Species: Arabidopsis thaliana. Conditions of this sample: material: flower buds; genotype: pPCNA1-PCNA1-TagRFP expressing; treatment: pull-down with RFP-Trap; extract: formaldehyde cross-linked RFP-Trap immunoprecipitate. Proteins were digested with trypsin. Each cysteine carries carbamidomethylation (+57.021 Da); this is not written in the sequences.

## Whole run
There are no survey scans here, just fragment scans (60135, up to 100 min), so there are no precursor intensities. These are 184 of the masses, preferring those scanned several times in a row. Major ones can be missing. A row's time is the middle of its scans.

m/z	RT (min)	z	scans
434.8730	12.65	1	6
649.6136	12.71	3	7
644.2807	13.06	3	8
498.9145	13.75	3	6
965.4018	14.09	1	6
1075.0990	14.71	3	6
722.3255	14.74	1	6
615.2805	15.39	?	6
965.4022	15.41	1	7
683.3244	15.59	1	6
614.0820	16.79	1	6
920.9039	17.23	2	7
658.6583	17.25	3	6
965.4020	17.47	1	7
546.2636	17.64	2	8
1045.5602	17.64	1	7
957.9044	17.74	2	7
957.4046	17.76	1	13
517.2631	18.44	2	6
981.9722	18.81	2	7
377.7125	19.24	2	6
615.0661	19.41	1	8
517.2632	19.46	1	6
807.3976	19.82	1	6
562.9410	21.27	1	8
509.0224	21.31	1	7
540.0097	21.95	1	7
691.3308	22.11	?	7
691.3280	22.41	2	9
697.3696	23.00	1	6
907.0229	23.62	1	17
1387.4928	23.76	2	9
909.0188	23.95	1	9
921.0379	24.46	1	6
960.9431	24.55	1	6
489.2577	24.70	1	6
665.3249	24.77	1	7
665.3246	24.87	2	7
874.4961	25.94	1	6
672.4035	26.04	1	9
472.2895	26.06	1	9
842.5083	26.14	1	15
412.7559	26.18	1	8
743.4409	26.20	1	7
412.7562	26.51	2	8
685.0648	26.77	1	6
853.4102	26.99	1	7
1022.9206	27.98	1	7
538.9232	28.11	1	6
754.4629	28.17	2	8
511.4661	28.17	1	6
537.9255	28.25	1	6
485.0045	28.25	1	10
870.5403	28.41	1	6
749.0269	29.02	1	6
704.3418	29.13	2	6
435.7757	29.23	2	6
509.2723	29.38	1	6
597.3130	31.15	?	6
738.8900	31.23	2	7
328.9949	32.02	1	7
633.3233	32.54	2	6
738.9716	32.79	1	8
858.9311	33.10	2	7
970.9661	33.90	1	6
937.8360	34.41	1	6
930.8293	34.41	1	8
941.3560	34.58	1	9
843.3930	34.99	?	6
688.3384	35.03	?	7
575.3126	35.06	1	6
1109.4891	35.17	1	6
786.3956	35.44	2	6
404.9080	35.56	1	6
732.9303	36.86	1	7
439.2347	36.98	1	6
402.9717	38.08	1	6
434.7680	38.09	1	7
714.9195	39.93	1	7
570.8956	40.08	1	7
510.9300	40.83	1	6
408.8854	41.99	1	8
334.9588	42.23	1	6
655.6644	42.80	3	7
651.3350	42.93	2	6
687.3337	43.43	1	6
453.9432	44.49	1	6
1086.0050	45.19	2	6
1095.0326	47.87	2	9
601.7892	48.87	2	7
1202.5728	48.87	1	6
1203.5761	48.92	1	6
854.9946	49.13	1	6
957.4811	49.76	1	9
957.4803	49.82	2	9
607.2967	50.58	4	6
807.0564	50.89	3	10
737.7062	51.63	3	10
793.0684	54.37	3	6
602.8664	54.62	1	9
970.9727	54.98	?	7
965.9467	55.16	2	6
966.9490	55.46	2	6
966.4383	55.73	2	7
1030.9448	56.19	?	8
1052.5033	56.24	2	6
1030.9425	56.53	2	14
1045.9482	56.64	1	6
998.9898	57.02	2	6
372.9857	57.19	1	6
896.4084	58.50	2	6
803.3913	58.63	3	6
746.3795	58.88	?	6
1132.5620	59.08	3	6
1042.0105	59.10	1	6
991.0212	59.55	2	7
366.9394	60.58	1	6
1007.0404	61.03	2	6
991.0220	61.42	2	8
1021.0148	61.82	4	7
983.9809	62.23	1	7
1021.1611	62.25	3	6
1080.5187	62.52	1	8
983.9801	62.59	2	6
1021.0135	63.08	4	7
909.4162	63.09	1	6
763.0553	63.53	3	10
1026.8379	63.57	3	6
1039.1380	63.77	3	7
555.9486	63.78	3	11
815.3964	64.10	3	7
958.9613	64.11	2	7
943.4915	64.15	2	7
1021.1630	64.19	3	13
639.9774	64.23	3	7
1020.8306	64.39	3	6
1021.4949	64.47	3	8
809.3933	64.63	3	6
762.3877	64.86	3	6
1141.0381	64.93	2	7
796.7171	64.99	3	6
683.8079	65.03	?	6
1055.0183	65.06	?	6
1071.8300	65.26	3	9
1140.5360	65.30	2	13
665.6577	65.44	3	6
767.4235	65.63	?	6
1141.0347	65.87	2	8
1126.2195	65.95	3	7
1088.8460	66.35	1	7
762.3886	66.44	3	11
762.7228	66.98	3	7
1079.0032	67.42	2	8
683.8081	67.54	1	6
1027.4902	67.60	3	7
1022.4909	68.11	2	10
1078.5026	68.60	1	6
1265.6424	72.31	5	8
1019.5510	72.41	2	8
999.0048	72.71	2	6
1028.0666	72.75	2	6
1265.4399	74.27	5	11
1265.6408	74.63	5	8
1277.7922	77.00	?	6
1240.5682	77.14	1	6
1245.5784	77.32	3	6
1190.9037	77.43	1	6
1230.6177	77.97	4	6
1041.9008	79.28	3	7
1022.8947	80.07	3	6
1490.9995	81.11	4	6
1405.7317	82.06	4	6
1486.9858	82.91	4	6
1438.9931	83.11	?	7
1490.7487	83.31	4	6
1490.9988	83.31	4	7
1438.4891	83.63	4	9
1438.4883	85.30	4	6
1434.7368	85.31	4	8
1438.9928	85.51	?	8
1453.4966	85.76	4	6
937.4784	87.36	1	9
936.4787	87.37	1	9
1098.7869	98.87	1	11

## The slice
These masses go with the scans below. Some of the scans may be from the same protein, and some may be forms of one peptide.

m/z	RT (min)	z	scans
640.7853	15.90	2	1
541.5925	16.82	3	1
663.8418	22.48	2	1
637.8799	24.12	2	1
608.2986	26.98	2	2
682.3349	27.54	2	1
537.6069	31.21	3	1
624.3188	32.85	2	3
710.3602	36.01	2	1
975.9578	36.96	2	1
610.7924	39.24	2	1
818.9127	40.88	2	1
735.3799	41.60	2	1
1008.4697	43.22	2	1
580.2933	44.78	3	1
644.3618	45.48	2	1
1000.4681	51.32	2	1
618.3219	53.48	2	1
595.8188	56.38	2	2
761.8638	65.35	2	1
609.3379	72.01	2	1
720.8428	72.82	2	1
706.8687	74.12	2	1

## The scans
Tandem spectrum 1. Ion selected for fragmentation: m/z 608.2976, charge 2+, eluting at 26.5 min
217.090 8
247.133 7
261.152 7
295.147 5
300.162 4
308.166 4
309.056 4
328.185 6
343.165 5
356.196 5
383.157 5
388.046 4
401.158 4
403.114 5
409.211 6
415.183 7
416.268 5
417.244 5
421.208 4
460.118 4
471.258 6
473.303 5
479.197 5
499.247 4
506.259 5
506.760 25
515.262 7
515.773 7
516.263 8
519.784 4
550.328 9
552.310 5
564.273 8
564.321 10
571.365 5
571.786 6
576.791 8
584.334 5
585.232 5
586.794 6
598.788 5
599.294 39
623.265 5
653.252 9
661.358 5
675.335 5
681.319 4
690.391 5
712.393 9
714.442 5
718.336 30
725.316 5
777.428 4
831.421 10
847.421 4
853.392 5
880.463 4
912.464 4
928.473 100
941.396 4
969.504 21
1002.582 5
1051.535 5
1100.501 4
Best match: ADTPIDAN[Deamidated]EIR (confidence 0.95)
Source protein: T4O12.22 (Q9LQR7)
Fragment matches: y3 at 417.244, y6 at 718.336, y7 at 831.421, y8 at 928.473, y9++ at 515.262, y9-H2O++ at 506.259, p-H2O++ at 599.294, int IDAN[Deamidated] at 415.183

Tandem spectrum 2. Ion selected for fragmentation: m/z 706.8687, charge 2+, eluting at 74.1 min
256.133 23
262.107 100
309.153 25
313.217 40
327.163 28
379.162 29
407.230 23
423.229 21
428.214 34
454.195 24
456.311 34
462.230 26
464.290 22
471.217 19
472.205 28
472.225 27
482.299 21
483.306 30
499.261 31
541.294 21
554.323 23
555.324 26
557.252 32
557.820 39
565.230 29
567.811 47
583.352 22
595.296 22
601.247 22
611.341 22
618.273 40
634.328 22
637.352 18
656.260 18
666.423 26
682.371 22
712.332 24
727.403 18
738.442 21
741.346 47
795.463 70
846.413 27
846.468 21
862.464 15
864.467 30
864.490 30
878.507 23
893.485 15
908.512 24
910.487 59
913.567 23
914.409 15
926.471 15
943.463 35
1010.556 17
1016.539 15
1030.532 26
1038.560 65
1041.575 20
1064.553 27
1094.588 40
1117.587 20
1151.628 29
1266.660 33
Best match: GPTLLEALDQINE (confidence 0.99)
Source protein: Elongation factor 1-alpha 1 (A1, P0DH99)
Fragment matches: y2 at 262.107, y5 at 618.273, b3 at 256.133, b5 at 482.299, b6 at 611.341, b7 at 682.371, b8 at 795.463, b9 at 910.487, b10 at 1038.560, b11 at 1151.628, y5-NH3 at 601.247, y8-NH3 at 914.409, b5-H2O at 464.290, a10 at 1010.556, int ALDQ at 428.214, int DQIN at 471.217, int PTLLE at 554.323

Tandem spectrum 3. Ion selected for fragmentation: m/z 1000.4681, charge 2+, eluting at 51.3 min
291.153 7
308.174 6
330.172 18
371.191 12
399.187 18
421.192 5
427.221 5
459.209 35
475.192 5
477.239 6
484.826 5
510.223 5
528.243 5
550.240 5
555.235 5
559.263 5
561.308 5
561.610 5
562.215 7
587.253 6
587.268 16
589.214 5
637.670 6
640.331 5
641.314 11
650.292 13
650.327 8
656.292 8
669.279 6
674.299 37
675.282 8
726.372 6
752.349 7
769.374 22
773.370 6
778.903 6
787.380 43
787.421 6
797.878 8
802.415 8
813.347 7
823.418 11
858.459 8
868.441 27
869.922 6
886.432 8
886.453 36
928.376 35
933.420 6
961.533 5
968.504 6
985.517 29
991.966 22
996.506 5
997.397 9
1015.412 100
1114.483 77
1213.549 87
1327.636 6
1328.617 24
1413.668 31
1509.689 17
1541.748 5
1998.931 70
Best match: TDIEQSIVVSDYTQMDR (confidence 0.99)
Source protein: T-complex protein 1 subunit delta (CCT4, Q9LV21)
Fragment matches: y3 at 421.192, y5 at 650.292, y6 at 813.347, y7 at 928.376, y8 at 1015.412, y9 at 1114.483, y10 at 1213.549, y12 at 1413.668, y13 at 1541.748, b3 at 330.172, b4 at 459.209, b5 at 587.268, b6 at 674.299, b7 at 787.380, b8 at 886.453, b9 at 985.517, y8-H2O at 997.397, b6-H2O at 656.292, b7-H2O at 769.374, b8-H2O at 868.441, b9-NH3 at 968.504, a8 at 858.459, p-NH3++ at 991.966, int IEQ at 371.191

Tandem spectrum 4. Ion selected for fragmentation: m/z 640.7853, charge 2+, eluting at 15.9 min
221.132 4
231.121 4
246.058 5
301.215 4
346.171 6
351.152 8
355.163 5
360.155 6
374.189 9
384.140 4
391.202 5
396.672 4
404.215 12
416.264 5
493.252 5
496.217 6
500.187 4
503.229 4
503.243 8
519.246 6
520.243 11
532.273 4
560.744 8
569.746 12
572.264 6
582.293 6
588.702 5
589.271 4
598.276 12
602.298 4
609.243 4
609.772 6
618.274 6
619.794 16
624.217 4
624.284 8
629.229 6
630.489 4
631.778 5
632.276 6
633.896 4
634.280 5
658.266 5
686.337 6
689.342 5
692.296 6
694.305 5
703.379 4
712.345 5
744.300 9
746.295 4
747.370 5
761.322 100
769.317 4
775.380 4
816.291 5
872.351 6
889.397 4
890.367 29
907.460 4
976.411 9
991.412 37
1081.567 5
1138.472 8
Best match: GSISSAEEETDR (confidence 0.60); something else (confidence 0.40)
Source protein: Transcription repressor OFP7 (OFP7, Q9ZU65), if the peptide is right
Fragment matches: b6 at 503.243, b7 at 632.276, b8 at 761.322, b9 at 890.367, b10 at 991.412, b9-H2O at 872.351, p-H2O++ at 631.778

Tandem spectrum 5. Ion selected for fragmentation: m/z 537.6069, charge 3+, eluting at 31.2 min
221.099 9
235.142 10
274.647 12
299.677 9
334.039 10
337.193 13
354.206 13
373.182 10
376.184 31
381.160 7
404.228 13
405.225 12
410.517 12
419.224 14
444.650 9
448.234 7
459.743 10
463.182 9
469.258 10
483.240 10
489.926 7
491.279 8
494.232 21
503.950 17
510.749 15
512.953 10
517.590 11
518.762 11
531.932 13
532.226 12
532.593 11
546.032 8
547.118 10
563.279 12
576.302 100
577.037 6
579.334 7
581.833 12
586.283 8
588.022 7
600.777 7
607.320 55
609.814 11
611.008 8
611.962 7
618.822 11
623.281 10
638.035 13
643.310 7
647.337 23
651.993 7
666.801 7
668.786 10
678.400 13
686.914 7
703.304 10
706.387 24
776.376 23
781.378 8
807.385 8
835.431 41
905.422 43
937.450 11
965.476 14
Best match: LGHADLVEEASLGDGK (confidence 0.90)
Source protein: T-complex protein 1 subunit delta (CCT4, Q9LV21)
Fragment matches: y4 at 376.184, y6 at 576.302, y7 at 647.337, y8 at 776.376, y9 at 905.422, b5 at 494.232, b6 at 607.320, b7 at 706.387, b8 at 835.431, y13-H2O++ at 643.310, p-NH3+++ at 531.932

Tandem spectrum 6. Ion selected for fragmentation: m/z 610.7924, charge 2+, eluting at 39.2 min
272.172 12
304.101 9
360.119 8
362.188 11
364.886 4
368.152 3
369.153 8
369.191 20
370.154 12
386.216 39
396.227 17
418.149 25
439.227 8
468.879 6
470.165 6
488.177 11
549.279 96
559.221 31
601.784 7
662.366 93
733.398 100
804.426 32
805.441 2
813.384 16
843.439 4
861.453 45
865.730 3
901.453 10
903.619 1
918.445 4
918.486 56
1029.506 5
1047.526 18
Best match: [Acetyl]-MEGGAALYNPR (confidence 0.99)
Source protein: PHD finger protein ALFIN-LIKE 3 (AL3, Q9M2B4)
Fragment matches: y2 at 272.172, y3 at 386.216, y4 at 549.279, y5 at 662.366, y6 at 733.398, y7 at 804.426, y8 at 861.453, y9 at 918.486, y10 at 1047.526, b3 at 360.119, b5 at 488.177, b6 at 559.221, y3-NH3 at 369.191, y9-NH3 at 901.453, y10-H2O at 1029.506, b5-H2O at 470.165, p-H2O++ at 601.784

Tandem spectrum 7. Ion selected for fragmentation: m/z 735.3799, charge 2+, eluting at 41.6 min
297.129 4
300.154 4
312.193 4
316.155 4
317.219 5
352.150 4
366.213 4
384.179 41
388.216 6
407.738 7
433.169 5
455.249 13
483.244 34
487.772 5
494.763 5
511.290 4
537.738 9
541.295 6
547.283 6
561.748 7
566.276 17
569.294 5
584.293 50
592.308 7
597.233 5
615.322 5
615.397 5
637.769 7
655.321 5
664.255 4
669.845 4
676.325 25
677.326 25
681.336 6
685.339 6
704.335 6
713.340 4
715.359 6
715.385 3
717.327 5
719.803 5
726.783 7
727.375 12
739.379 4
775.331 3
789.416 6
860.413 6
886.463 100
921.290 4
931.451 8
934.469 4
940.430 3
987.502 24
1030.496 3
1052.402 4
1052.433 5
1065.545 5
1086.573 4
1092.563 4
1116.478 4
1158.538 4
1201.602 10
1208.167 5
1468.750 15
Best match: [Delta:H(2)C(2)]-IEDVTPIPTDSTR (confidence 0.90)
Source protein: Small ribosomal subunit protein uS11z (RPS14A, Q9SIH0) (or a close relative)
Fragment matches: y6 at 676.325, y7 at 789.416, y8 at 886.463, y9 at 987.502, y10 at 1086.573, y11 at 1201.602, b3 at 384.179, b4 at 483.244, b5 at 584.293, b6 at 681.336, y11-H2O++ at 592.308, b5-H2O at 566.276, a4 at 455.249, int TPI at 312.193

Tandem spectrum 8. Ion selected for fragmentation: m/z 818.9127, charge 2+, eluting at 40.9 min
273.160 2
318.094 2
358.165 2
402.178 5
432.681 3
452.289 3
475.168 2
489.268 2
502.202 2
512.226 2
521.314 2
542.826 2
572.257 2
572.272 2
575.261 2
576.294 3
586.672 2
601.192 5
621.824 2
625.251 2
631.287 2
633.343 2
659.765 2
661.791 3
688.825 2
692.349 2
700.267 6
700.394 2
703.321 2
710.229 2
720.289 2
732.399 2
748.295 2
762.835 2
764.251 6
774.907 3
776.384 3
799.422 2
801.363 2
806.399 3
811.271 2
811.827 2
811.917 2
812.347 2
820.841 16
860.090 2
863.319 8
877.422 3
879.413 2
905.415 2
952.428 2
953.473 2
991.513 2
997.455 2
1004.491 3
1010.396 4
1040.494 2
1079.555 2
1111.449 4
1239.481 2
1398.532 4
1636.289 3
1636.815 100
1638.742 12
Best match: [Delta:H(2)C(2)]-LGHADLVEEASLGDGK (confidence 0.30); something else (confidence 0.70)
Source protein: T-complex protein 1 subunit delta (CCT4, Q9LV21), if the peptide is right
Fragment matches: y5 at 489.268, y6 at 576.294, y8 at 776.384, y9 at 905.415, y10 at 1004.491, b6 at 633.343, b7 at 732.399, y4-H2O at 358.165, p at 1636.815

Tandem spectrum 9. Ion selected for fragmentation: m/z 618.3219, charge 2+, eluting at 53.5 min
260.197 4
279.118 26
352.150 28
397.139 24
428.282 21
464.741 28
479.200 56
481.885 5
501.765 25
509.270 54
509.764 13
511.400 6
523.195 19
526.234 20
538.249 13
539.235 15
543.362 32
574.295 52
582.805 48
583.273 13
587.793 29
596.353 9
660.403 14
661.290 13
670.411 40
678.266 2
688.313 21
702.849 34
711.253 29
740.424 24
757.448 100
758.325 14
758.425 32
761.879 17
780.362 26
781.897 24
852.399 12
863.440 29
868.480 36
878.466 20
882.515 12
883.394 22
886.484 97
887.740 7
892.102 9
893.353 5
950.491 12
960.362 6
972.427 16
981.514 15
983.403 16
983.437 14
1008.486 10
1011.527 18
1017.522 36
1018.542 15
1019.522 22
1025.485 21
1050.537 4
Best match: AFMESELPALK (confidence 0.99)
Source protein: Large ribosomal subunit protein mL43 (At3g59650, F4J9E4)
Fragment matches: y2 at 260.197, y4 at 428.282, y6 at 670.411, y7 at 757.448, y8 at 886.484, y9 at 1017.522, y9++ at 509.270, y10++ at 582.805, b4 at 479.200, y7-NH3 at 740.424, y8-H2O at 868.480, y10-NH3++ at 574.295, int FM at 279.118

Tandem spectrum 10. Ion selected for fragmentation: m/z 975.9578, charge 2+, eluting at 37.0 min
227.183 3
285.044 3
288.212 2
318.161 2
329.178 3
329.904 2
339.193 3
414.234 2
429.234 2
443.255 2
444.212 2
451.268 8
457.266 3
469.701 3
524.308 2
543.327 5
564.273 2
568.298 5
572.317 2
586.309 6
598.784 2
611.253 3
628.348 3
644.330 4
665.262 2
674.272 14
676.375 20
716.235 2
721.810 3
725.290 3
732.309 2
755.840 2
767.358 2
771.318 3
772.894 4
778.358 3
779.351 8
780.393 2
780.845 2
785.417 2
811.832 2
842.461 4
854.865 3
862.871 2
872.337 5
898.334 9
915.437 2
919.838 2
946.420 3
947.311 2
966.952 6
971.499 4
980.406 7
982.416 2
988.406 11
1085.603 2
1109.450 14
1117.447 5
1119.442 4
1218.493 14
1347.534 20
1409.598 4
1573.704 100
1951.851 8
Best match: LISEVSNVESSCALDGDR (confidence 0.90)
Source protein: Protein NUCLEAR FUSION DEFECTIVE 2 (NFD2, Q9FYL8)
Fragment matches: y9 at 980.406, y10 at 1109.450, y13 at 1409.598, y16++ at 862.871, b8 at 842.461, b9 at 971.499, b5-H2O at 524.308, p-H2O++ at 966.952

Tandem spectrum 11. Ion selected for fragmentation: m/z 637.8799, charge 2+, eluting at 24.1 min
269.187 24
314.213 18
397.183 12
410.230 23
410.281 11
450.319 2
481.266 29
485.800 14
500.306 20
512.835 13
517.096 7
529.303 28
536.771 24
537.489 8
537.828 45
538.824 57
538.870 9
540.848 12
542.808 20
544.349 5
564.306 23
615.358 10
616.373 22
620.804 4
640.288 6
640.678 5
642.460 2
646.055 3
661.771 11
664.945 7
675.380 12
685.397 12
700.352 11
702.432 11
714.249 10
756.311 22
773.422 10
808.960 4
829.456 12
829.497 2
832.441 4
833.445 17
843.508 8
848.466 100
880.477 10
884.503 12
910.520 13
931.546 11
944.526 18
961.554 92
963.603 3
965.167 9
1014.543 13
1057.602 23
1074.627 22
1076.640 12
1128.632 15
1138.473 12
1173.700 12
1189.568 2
Best match: TVILYRPSPTK (confidence 0.99)
Source protein: CRM domain-containing protein (AN1_LOCUS20767, A0A654FWU6)
Fragment matches: y5 at 529.303, y6 at 685.397, y7 at 848.466, y8 at 961.554, y9 at 1074.627, y9++ at 537.828, y10 at 1173.700, b3 at 314.213, b7 at 843.508, b10 at 1128.632, y8-NH3 at 944.526, y9-NH3 at 1057.602

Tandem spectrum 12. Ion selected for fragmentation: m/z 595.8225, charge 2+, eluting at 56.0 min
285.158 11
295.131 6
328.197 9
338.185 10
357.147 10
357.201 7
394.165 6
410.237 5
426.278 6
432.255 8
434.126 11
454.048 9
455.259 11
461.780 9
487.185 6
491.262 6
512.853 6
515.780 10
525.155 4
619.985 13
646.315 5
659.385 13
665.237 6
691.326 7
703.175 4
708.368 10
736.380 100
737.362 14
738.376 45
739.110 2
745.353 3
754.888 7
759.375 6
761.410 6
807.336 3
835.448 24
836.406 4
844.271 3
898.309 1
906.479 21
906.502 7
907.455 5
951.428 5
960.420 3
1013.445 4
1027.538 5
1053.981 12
Best match: GAGVAVPMFSVR (confidence 0.90)
Source protein: 4-alpha-glucanotransferase DPE2 (DPE2, Q8RXD9)
Fragment matches: y6 at 736.380, y7 at 835.448, y8 at 906.479, b4 at 285.158, b6 at 455.259, y4-NH3 at 491.262, b5-H2O at 338.185

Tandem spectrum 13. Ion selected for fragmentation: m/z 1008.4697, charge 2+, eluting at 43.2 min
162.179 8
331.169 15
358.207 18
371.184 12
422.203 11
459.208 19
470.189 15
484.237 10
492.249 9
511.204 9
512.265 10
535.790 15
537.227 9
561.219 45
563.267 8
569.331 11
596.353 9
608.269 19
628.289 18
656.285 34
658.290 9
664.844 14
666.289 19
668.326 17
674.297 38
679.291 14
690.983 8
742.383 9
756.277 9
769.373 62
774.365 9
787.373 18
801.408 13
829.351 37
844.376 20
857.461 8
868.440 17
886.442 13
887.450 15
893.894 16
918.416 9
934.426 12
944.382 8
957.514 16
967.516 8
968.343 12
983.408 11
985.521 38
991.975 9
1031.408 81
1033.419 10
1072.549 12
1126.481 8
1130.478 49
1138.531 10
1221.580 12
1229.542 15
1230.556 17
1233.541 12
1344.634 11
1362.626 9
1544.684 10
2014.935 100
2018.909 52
Against scan 3, this peptide measures about 16.00 Da heavier. Recurring here: that scan's b4, b6, b7, b8 and b9. Moved by the same mass: that scan's y5 to 666.289, y6 to 829.351, y7 to 944.382, y8 to 1031.408, y9 to 1130.478.
Best match: TDIEQSIVVSDYTQM[Oxidation]DR (confidence 0.99)
Source protein: T-complex protein 1 subunit delta (CCT4, Q9LV21)
Fragment matches: y5 at 666.289, y6 at 829.351, y7 at 944.382, y8 at 1031.408, y9 at 1130.478, y10 at 1229.542, b4 at 459.208, b6 at 674.297, b7 at 787.373, b8 at 886.442, b9 at 985.521, b10 at 1072.549, b6-H2O at 656.285, b7-H2O at 769.373, b8-H2O at 868.440, b9-H2O at 967.516, y10 iso1 at 1230.556

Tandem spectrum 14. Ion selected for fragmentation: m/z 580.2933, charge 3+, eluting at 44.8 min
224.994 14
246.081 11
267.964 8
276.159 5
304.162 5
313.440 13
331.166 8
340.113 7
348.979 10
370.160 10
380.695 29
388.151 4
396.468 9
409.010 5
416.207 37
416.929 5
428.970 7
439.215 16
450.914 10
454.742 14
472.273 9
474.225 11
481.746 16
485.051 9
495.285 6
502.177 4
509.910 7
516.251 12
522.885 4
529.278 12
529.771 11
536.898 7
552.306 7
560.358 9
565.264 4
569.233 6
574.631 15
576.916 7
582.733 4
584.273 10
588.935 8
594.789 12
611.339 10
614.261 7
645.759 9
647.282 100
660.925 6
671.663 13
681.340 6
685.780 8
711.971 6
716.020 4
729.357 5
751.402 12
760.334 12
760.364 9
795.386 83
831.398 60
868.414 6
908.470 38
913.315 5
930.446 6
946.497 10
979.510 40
Best match: CRGCILAINGNLSYK (confidence 0.85); something else (confidence 0.15)
Source protein: ZZ-type domain-containing protein (AXX17_At2g03630, A0A178VQM7)
Fragment matches: y7 at 795.386, y8 at 908.470, y8++ at 454.742, y9 at 979.510, b5 at 647.282, b6 at 760.364, b7 at 831.398, b7++ at 416.207, b9++ at 529.771, y5-NH3++ at 304.162, y9-NH3++ at 481.746, p-NH3+++ at 574.631

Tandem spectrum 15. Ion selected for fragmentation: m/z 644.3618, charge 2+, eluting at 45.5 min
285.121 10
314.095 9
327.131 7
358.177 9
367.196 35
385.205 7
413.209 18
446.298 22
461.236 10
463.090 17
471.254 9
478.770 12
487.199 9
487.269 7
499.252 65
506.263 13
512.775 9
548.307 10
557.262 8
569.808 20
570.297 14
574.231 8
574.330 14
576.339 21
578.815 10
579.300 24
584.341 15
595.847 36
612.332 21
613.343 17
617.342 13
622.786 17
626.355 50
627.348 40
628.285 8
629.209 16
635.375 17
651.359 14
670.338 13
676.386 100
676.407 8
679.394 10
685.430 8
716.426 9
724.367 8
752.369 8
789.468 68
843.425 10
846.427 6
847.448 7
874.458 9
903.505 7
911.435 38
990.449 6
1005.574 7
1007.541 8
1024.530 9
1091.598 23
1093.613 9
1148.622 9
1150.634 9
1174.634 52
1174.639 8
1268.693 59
Best match: [Delta:H(2)C(2)]-IGSTNITESIVK (confidence 0.80); something else (confidence 0.20)
Source protein: Small ribosomal subunit protein uS8c (rps8, P56801), if the peptide is right
Fragment matches: y4 at 446.298, y6 at 676.386, y7 at 789.468, y8 at 903.505, y10 at 1091.598, y11 at 1148.622, b4 at 385.205, b5 at 499.252, b6 at 612.332, b4-H2O at 367.196, b9-H2O at 911.435, b10-H2O at 1024.530, a5 at 471.254, a6 at 584.341

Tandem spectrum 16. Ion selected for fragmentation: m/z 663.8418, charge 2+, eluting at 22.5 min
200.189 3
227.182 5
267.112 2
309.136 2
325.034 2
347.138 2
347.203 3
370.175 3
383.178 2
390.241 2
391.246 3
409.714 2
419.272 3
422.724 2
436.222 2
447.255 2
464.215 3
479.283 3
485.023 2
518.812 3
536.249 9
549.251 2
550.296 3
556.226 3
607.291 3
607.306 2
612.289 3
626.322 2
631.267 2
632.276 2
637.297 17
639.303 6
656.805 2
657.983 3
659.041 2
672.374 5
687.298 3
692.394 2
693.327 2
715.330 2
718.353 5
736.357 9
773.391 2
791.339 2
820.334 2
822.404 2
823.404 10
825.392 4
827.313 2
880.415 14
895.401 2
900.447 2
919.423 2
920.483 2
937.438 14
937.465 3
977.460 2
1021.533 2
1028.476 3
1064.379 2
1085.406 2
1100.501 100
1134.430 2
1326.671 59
Best match: not identified

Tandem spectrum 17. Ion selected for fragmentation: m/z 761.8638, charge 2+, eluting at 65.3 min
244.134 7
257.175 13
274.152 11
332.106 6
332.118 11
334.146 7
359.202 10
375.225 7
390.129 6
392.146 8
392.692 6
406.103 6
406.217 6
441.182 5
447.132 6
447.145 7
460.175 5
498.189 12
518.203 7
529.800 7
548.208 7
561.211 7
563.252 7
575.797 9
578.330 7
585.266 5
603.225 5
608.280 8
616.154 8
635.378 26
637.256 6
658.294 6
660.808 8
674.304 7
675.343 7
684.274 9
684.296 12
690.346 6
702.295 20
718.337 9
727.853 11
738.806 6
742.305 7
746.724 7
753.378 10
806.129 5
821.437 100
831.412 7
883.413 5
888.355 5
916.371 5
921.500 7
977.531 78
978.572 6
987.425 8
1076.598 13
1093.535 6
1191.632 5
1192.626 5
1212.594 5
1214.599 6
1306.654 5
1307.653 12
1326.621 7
Best match: SEDDVGVGEFLDLK (confidence 0.99)
Source protein: 4-alpha-glucanotransferase DPE2 (DPE2, Q8RXD9)
Fragment matches: y3 at 375.225, y5 at 635.378, y7 at 821.437, y9 at 977.531, y10 at 1076.598, y11 at 1191.632, y12 at 1306.654, y13++ at 718.337, b3 at 332.106, b4 at 447.132, b6 at 603.225, b7 at 702.295, b9 at 888.355, y10-H2O++ at 529.800, b7-H2O at 684.274, y11 iso1 at 1192.626

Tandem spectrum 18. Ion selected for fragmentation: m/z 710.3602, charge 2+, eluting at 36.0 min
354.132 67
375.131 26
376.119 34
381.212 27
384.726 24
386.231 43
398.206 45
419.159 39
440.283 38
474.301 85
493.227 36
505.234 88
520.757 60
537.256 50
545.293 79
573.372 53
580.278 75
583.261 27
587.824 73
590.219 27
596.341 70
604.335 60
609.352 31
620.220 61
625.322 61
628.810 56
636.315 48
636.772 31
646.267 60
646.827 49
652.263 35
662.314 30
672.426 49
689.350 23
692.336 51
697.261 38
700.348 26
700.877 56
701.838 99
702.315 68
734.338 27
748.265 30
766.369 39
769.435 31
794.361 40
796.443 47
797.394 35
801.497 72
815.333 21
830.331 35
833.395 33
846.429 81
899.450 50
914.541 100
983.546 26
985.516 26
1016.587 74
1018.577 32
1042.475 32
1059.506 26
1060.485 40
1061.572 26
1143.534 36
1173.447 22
Best match: MDQMNQVVIVSR (confidence 0.99)
Source protein: Eukaryotic translation initiation factor 3 subunit M (AT9943_LOCUS19229, A0A7G2F7U5)
Fragment matches: y4 at 474.301, y5 at 573.372, y8 at 914.541, b3 at 375.131, b5 at 620.220, b6 at 748.265, b9 at 1059.506, y11-NH3++ at 636.315, b7-NH3 at 830.331, b9-NH3 at 1042.475, p-NH3++ at 701.838

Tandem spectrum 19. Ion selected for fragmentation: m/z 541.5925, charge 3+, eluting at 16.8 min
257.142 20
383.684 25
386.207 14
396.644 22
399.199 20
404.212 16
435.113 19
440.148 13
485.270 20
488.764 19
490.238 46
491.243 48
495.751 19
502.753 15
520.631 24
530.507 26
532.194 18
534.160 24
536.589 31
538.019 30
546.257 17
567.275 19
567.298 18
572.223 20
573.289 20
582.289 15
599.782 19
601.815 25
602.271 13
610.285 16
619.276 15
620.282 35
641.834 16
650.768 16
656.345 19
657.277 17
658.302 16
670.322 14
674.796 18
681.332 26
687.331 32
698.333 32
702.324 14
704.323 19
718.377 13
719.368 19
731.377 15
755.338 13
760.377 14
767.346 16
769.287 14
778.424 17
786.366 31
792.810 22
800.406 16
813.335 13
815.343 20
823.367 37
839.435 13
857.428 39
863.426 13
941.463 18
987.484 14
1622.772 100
Best match: VQKEDSIGFESGGNR (confidence 0.90)
Source protein: 4-alpha-glucanotransferase DPE2 (DPE2, Q8RXD9)
Fragment matches: y5 at 490.238, y6 at 619.276, y7++ at 383.684, y8 at 823.367, y13++ at 698.333, b4 at 485.270, b6 at 687.331, b7 at 800.406, b8 at 857.428, b9++ at 502.753, b10++ at 567.275, b5-H2O at 582.289, b8-H2O at 839.435, b9-NH3 at 987.484, b11-NH3++ at 602.271, p at 1622.772

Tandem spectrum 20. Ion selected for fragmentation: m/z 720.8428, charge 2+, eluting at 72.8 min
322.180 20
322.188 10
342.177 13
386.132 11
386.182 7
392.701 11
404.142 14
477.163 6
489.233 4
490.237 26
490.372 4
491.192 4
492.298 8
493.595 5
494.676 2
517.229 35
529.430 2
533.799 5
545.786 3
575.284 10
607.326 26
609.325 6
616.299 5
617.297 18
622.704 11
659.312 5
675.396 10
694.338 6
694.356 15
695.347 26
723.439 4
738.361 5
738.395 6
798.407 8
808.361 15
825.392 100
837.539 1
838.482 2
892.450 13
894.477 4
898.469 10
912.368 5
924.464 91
Best match: [Gln->pyro-Glu]-QEYIVMSDGLFR (confidence 0.99)
Source protein: 4-alpha-glucanotransferase DPE2 (DPE2, Q8RXD9)
Fragment matches: y2 at 322.188, y4 at 492.298, y5 at 607.326, y6 at 694.356, y7 at 825.392, y8 at 924.464, b3 at 404.142, b4 at 517.229, b5 at 616.299, y7-NH3 at 808.361, b3-H2O at 386.132, a4 at 489.233

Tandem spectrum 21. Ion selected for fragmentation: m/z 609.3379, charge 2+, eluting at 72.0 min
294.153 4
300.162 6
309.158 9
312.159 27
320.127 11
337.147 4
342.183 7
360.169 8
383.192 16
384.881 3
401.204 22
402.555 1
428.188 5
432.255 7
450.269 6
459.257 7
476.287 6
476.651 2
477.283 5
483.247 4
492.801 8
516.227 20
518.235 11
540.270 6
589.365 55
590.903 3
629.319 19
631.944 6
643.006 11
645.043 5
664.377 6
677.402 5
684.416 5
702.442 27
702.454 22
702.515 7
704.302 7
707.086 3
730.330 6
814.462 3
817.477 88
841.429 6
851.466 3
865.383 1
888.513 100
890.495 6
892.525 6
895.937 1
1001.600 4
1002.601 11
Best match: DTIADIITSIR (confidence 0.99)
Source protein: Small ribosomal subunit protein uS8c (rps8, P56801)
Fragment matches: y4 at 476.287, y5 at 589.365, y6 at 702.454, y7 at 817.477, y8 at 888.513, y9 at 1001.600, b4 at 401.204, b5 at 516.227, b6 at 629.319, y4-NH3 at 459.257, b3-H2O at 312.159, b4-H2O at 383.192

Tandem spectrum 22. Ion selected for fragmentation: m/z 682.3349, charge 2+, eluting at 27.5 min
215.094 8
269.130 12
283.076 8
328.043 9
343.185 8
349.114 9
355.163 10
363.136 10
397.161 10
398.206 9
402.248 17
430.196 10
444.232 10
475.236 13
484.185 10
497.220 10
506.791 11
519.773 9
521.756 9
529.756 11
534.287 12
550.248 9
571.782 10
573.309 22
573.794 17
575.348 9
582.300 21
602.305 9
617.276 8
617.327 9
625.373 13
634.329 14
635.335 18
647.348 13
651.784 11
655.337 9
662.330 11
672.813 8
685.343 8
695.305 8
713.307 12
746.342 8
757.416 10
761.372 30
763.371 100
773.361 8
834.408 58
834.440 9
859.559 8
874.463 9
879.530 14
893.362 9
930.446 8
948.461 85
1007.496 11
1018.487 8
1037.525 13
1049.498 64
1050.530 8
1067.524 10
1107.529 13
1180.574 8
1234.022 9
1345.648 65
Best match: SNLTNAEMTNLR (confidence 0.99)
Source protein: CRS1 / YhbY (CRM) domain-containing protein (EMB1865, Q9LS51)
Fragment matches: y3 at 402.248, y5 at 634.329, y6 at 763.371, y7 at 834.408, y9 at 1049.498, y6-NH3 at 746.342, y8-H2O at 930.446, b7-NH3 at 713.307

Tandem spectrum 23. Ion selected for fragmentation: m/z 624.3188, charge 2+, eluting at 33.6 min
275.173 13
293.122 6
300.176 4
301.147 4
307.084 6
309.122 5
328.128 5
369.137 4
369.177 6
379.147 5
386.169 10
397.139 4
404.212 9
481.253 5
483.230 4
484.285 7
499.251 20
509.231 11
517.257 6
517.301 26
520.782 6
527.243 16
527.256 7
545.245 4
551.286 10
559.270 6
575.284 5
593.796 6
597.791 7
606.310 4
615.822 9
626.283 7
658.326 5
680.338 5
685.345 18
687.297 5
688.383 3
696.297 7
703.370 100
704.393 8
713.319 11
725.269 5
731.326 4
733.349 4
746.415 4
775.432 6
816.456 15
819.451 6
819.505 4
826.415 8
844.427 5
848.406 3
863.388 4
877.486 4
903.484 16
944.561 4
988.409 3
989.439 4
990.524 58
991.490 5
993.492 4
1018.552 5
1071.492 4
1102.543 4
Best match: EQSSLWIEQK (confidence 0.99)
Source protein: hypothetical protein (At5g49210, A0A7G2FHW9)
Fragment matches: y2 at 275.173, y3 at 404.212, y4 at 517.301, y5 at 703.370, y6 at 816.456, y7 at 903.484, y8 at 990.524, b6 at 731.326, b7 at 844.427, y9-NH3++ at 551.286, b5-H2O at 527.243, b6-H2O at 713.319, b7-H2O at 826.415

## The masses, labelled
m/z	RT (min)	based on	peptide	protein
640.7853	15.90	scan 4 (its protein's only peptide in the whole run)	GSISSAEEETDR (uncertain)	OFP7, if the peptide is right (rests on one peptide)
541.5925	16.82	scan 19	VQKEDSIGFESGGNR	DPE2
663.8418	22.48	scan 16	unknown	-
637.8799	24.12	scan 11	TVILYRPSPTK	CRM domain-containing protein (A0A654FWU6)
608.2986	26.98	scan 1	ADTPIDAN[Deamidated]EIR	T4O12.22 (Q9LQR7)
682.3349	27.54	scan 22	SNLTNAEMTNLR	CRS1 / YhbY (CRM) domain-containing protein (Q9LS51)
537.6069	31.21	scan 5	LGHADLVEEASLGDGK	CCT4
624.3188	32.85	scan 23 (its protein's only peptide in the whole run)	EQSSLWIEQK	hypothetical protein (A0A7G2FHW9) (rests on one peptide)
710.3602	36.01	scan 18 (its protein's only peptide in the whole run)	MDQMNQVVIVSR	Eukaryotic translation initiation factor 3 subunit M (A0A7G2F7U5) (rests on one peptide)
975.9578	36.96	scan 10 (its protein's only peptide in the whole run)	LISEVSNVESSCALDGDR	NFD2 (rests on one peptide)
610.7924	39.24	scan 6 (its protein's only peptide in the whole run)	[Acetyl]-MEGGAALYNPR	AL3 (rests on one peptide)
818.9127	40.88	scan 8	[Delta:H(2)C(2)]-LGHADLVEEASLGDGK (only a guess)	CCT4, if the peptide is right
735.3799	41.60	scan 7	[Delta:H(2)C(2)]-IEDVTPIPTDSTR	RPS14A (or a close relative)
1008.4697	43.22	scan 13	TDIEQSIVVSDYTQM[Oxidation]DR	CCT4
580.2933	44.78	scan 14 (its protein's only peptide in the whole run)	CRGCILAINGNLSYK	ZZ-type domain-containing protein (A0A178VQM7) (rests on one peptide)
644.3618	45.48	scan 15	[Delta:H(2)C(2)]-IGSTNITESIVK (uncertain)	rps8, if the peptide is right
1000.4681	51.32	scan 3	TDIEQSIVVSDYTQMDR	CCT4
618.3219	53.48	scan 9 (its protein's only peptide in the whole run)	AFMESELPALK	Large ribosomal subunit protein mL43 (F4J9E4) (rests on one peptide)
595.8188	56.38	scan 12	GAGVAVPMFSVR	DPE2
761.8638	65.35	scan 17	SEDDVGVGEFLDLK	DPE2
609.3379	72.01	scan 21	DTIADIITSIR	rps8
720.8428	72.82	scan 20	[Gln->pyro-Glu]-QEYIVMSDGLFR	DPE2
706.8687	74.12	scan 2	GPTLLEALDQINE	A1

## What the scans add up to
- Scans 3, 5 and 13: 2 peptides of T-complex protein 1 subunit delta (CCT4, Q9LV21). These scans cover residues 256-272 and 354-369 of its 536 residues. Scan 8 may belong here too.
- Scans 12, 17, 19 and 20: 4 peptides of 4-alpha-glucanotransferase DPE2 (DPE2, Q8RXD9). These scans cover residues 228-242, 253-264 and 270-295 of its 955 residues.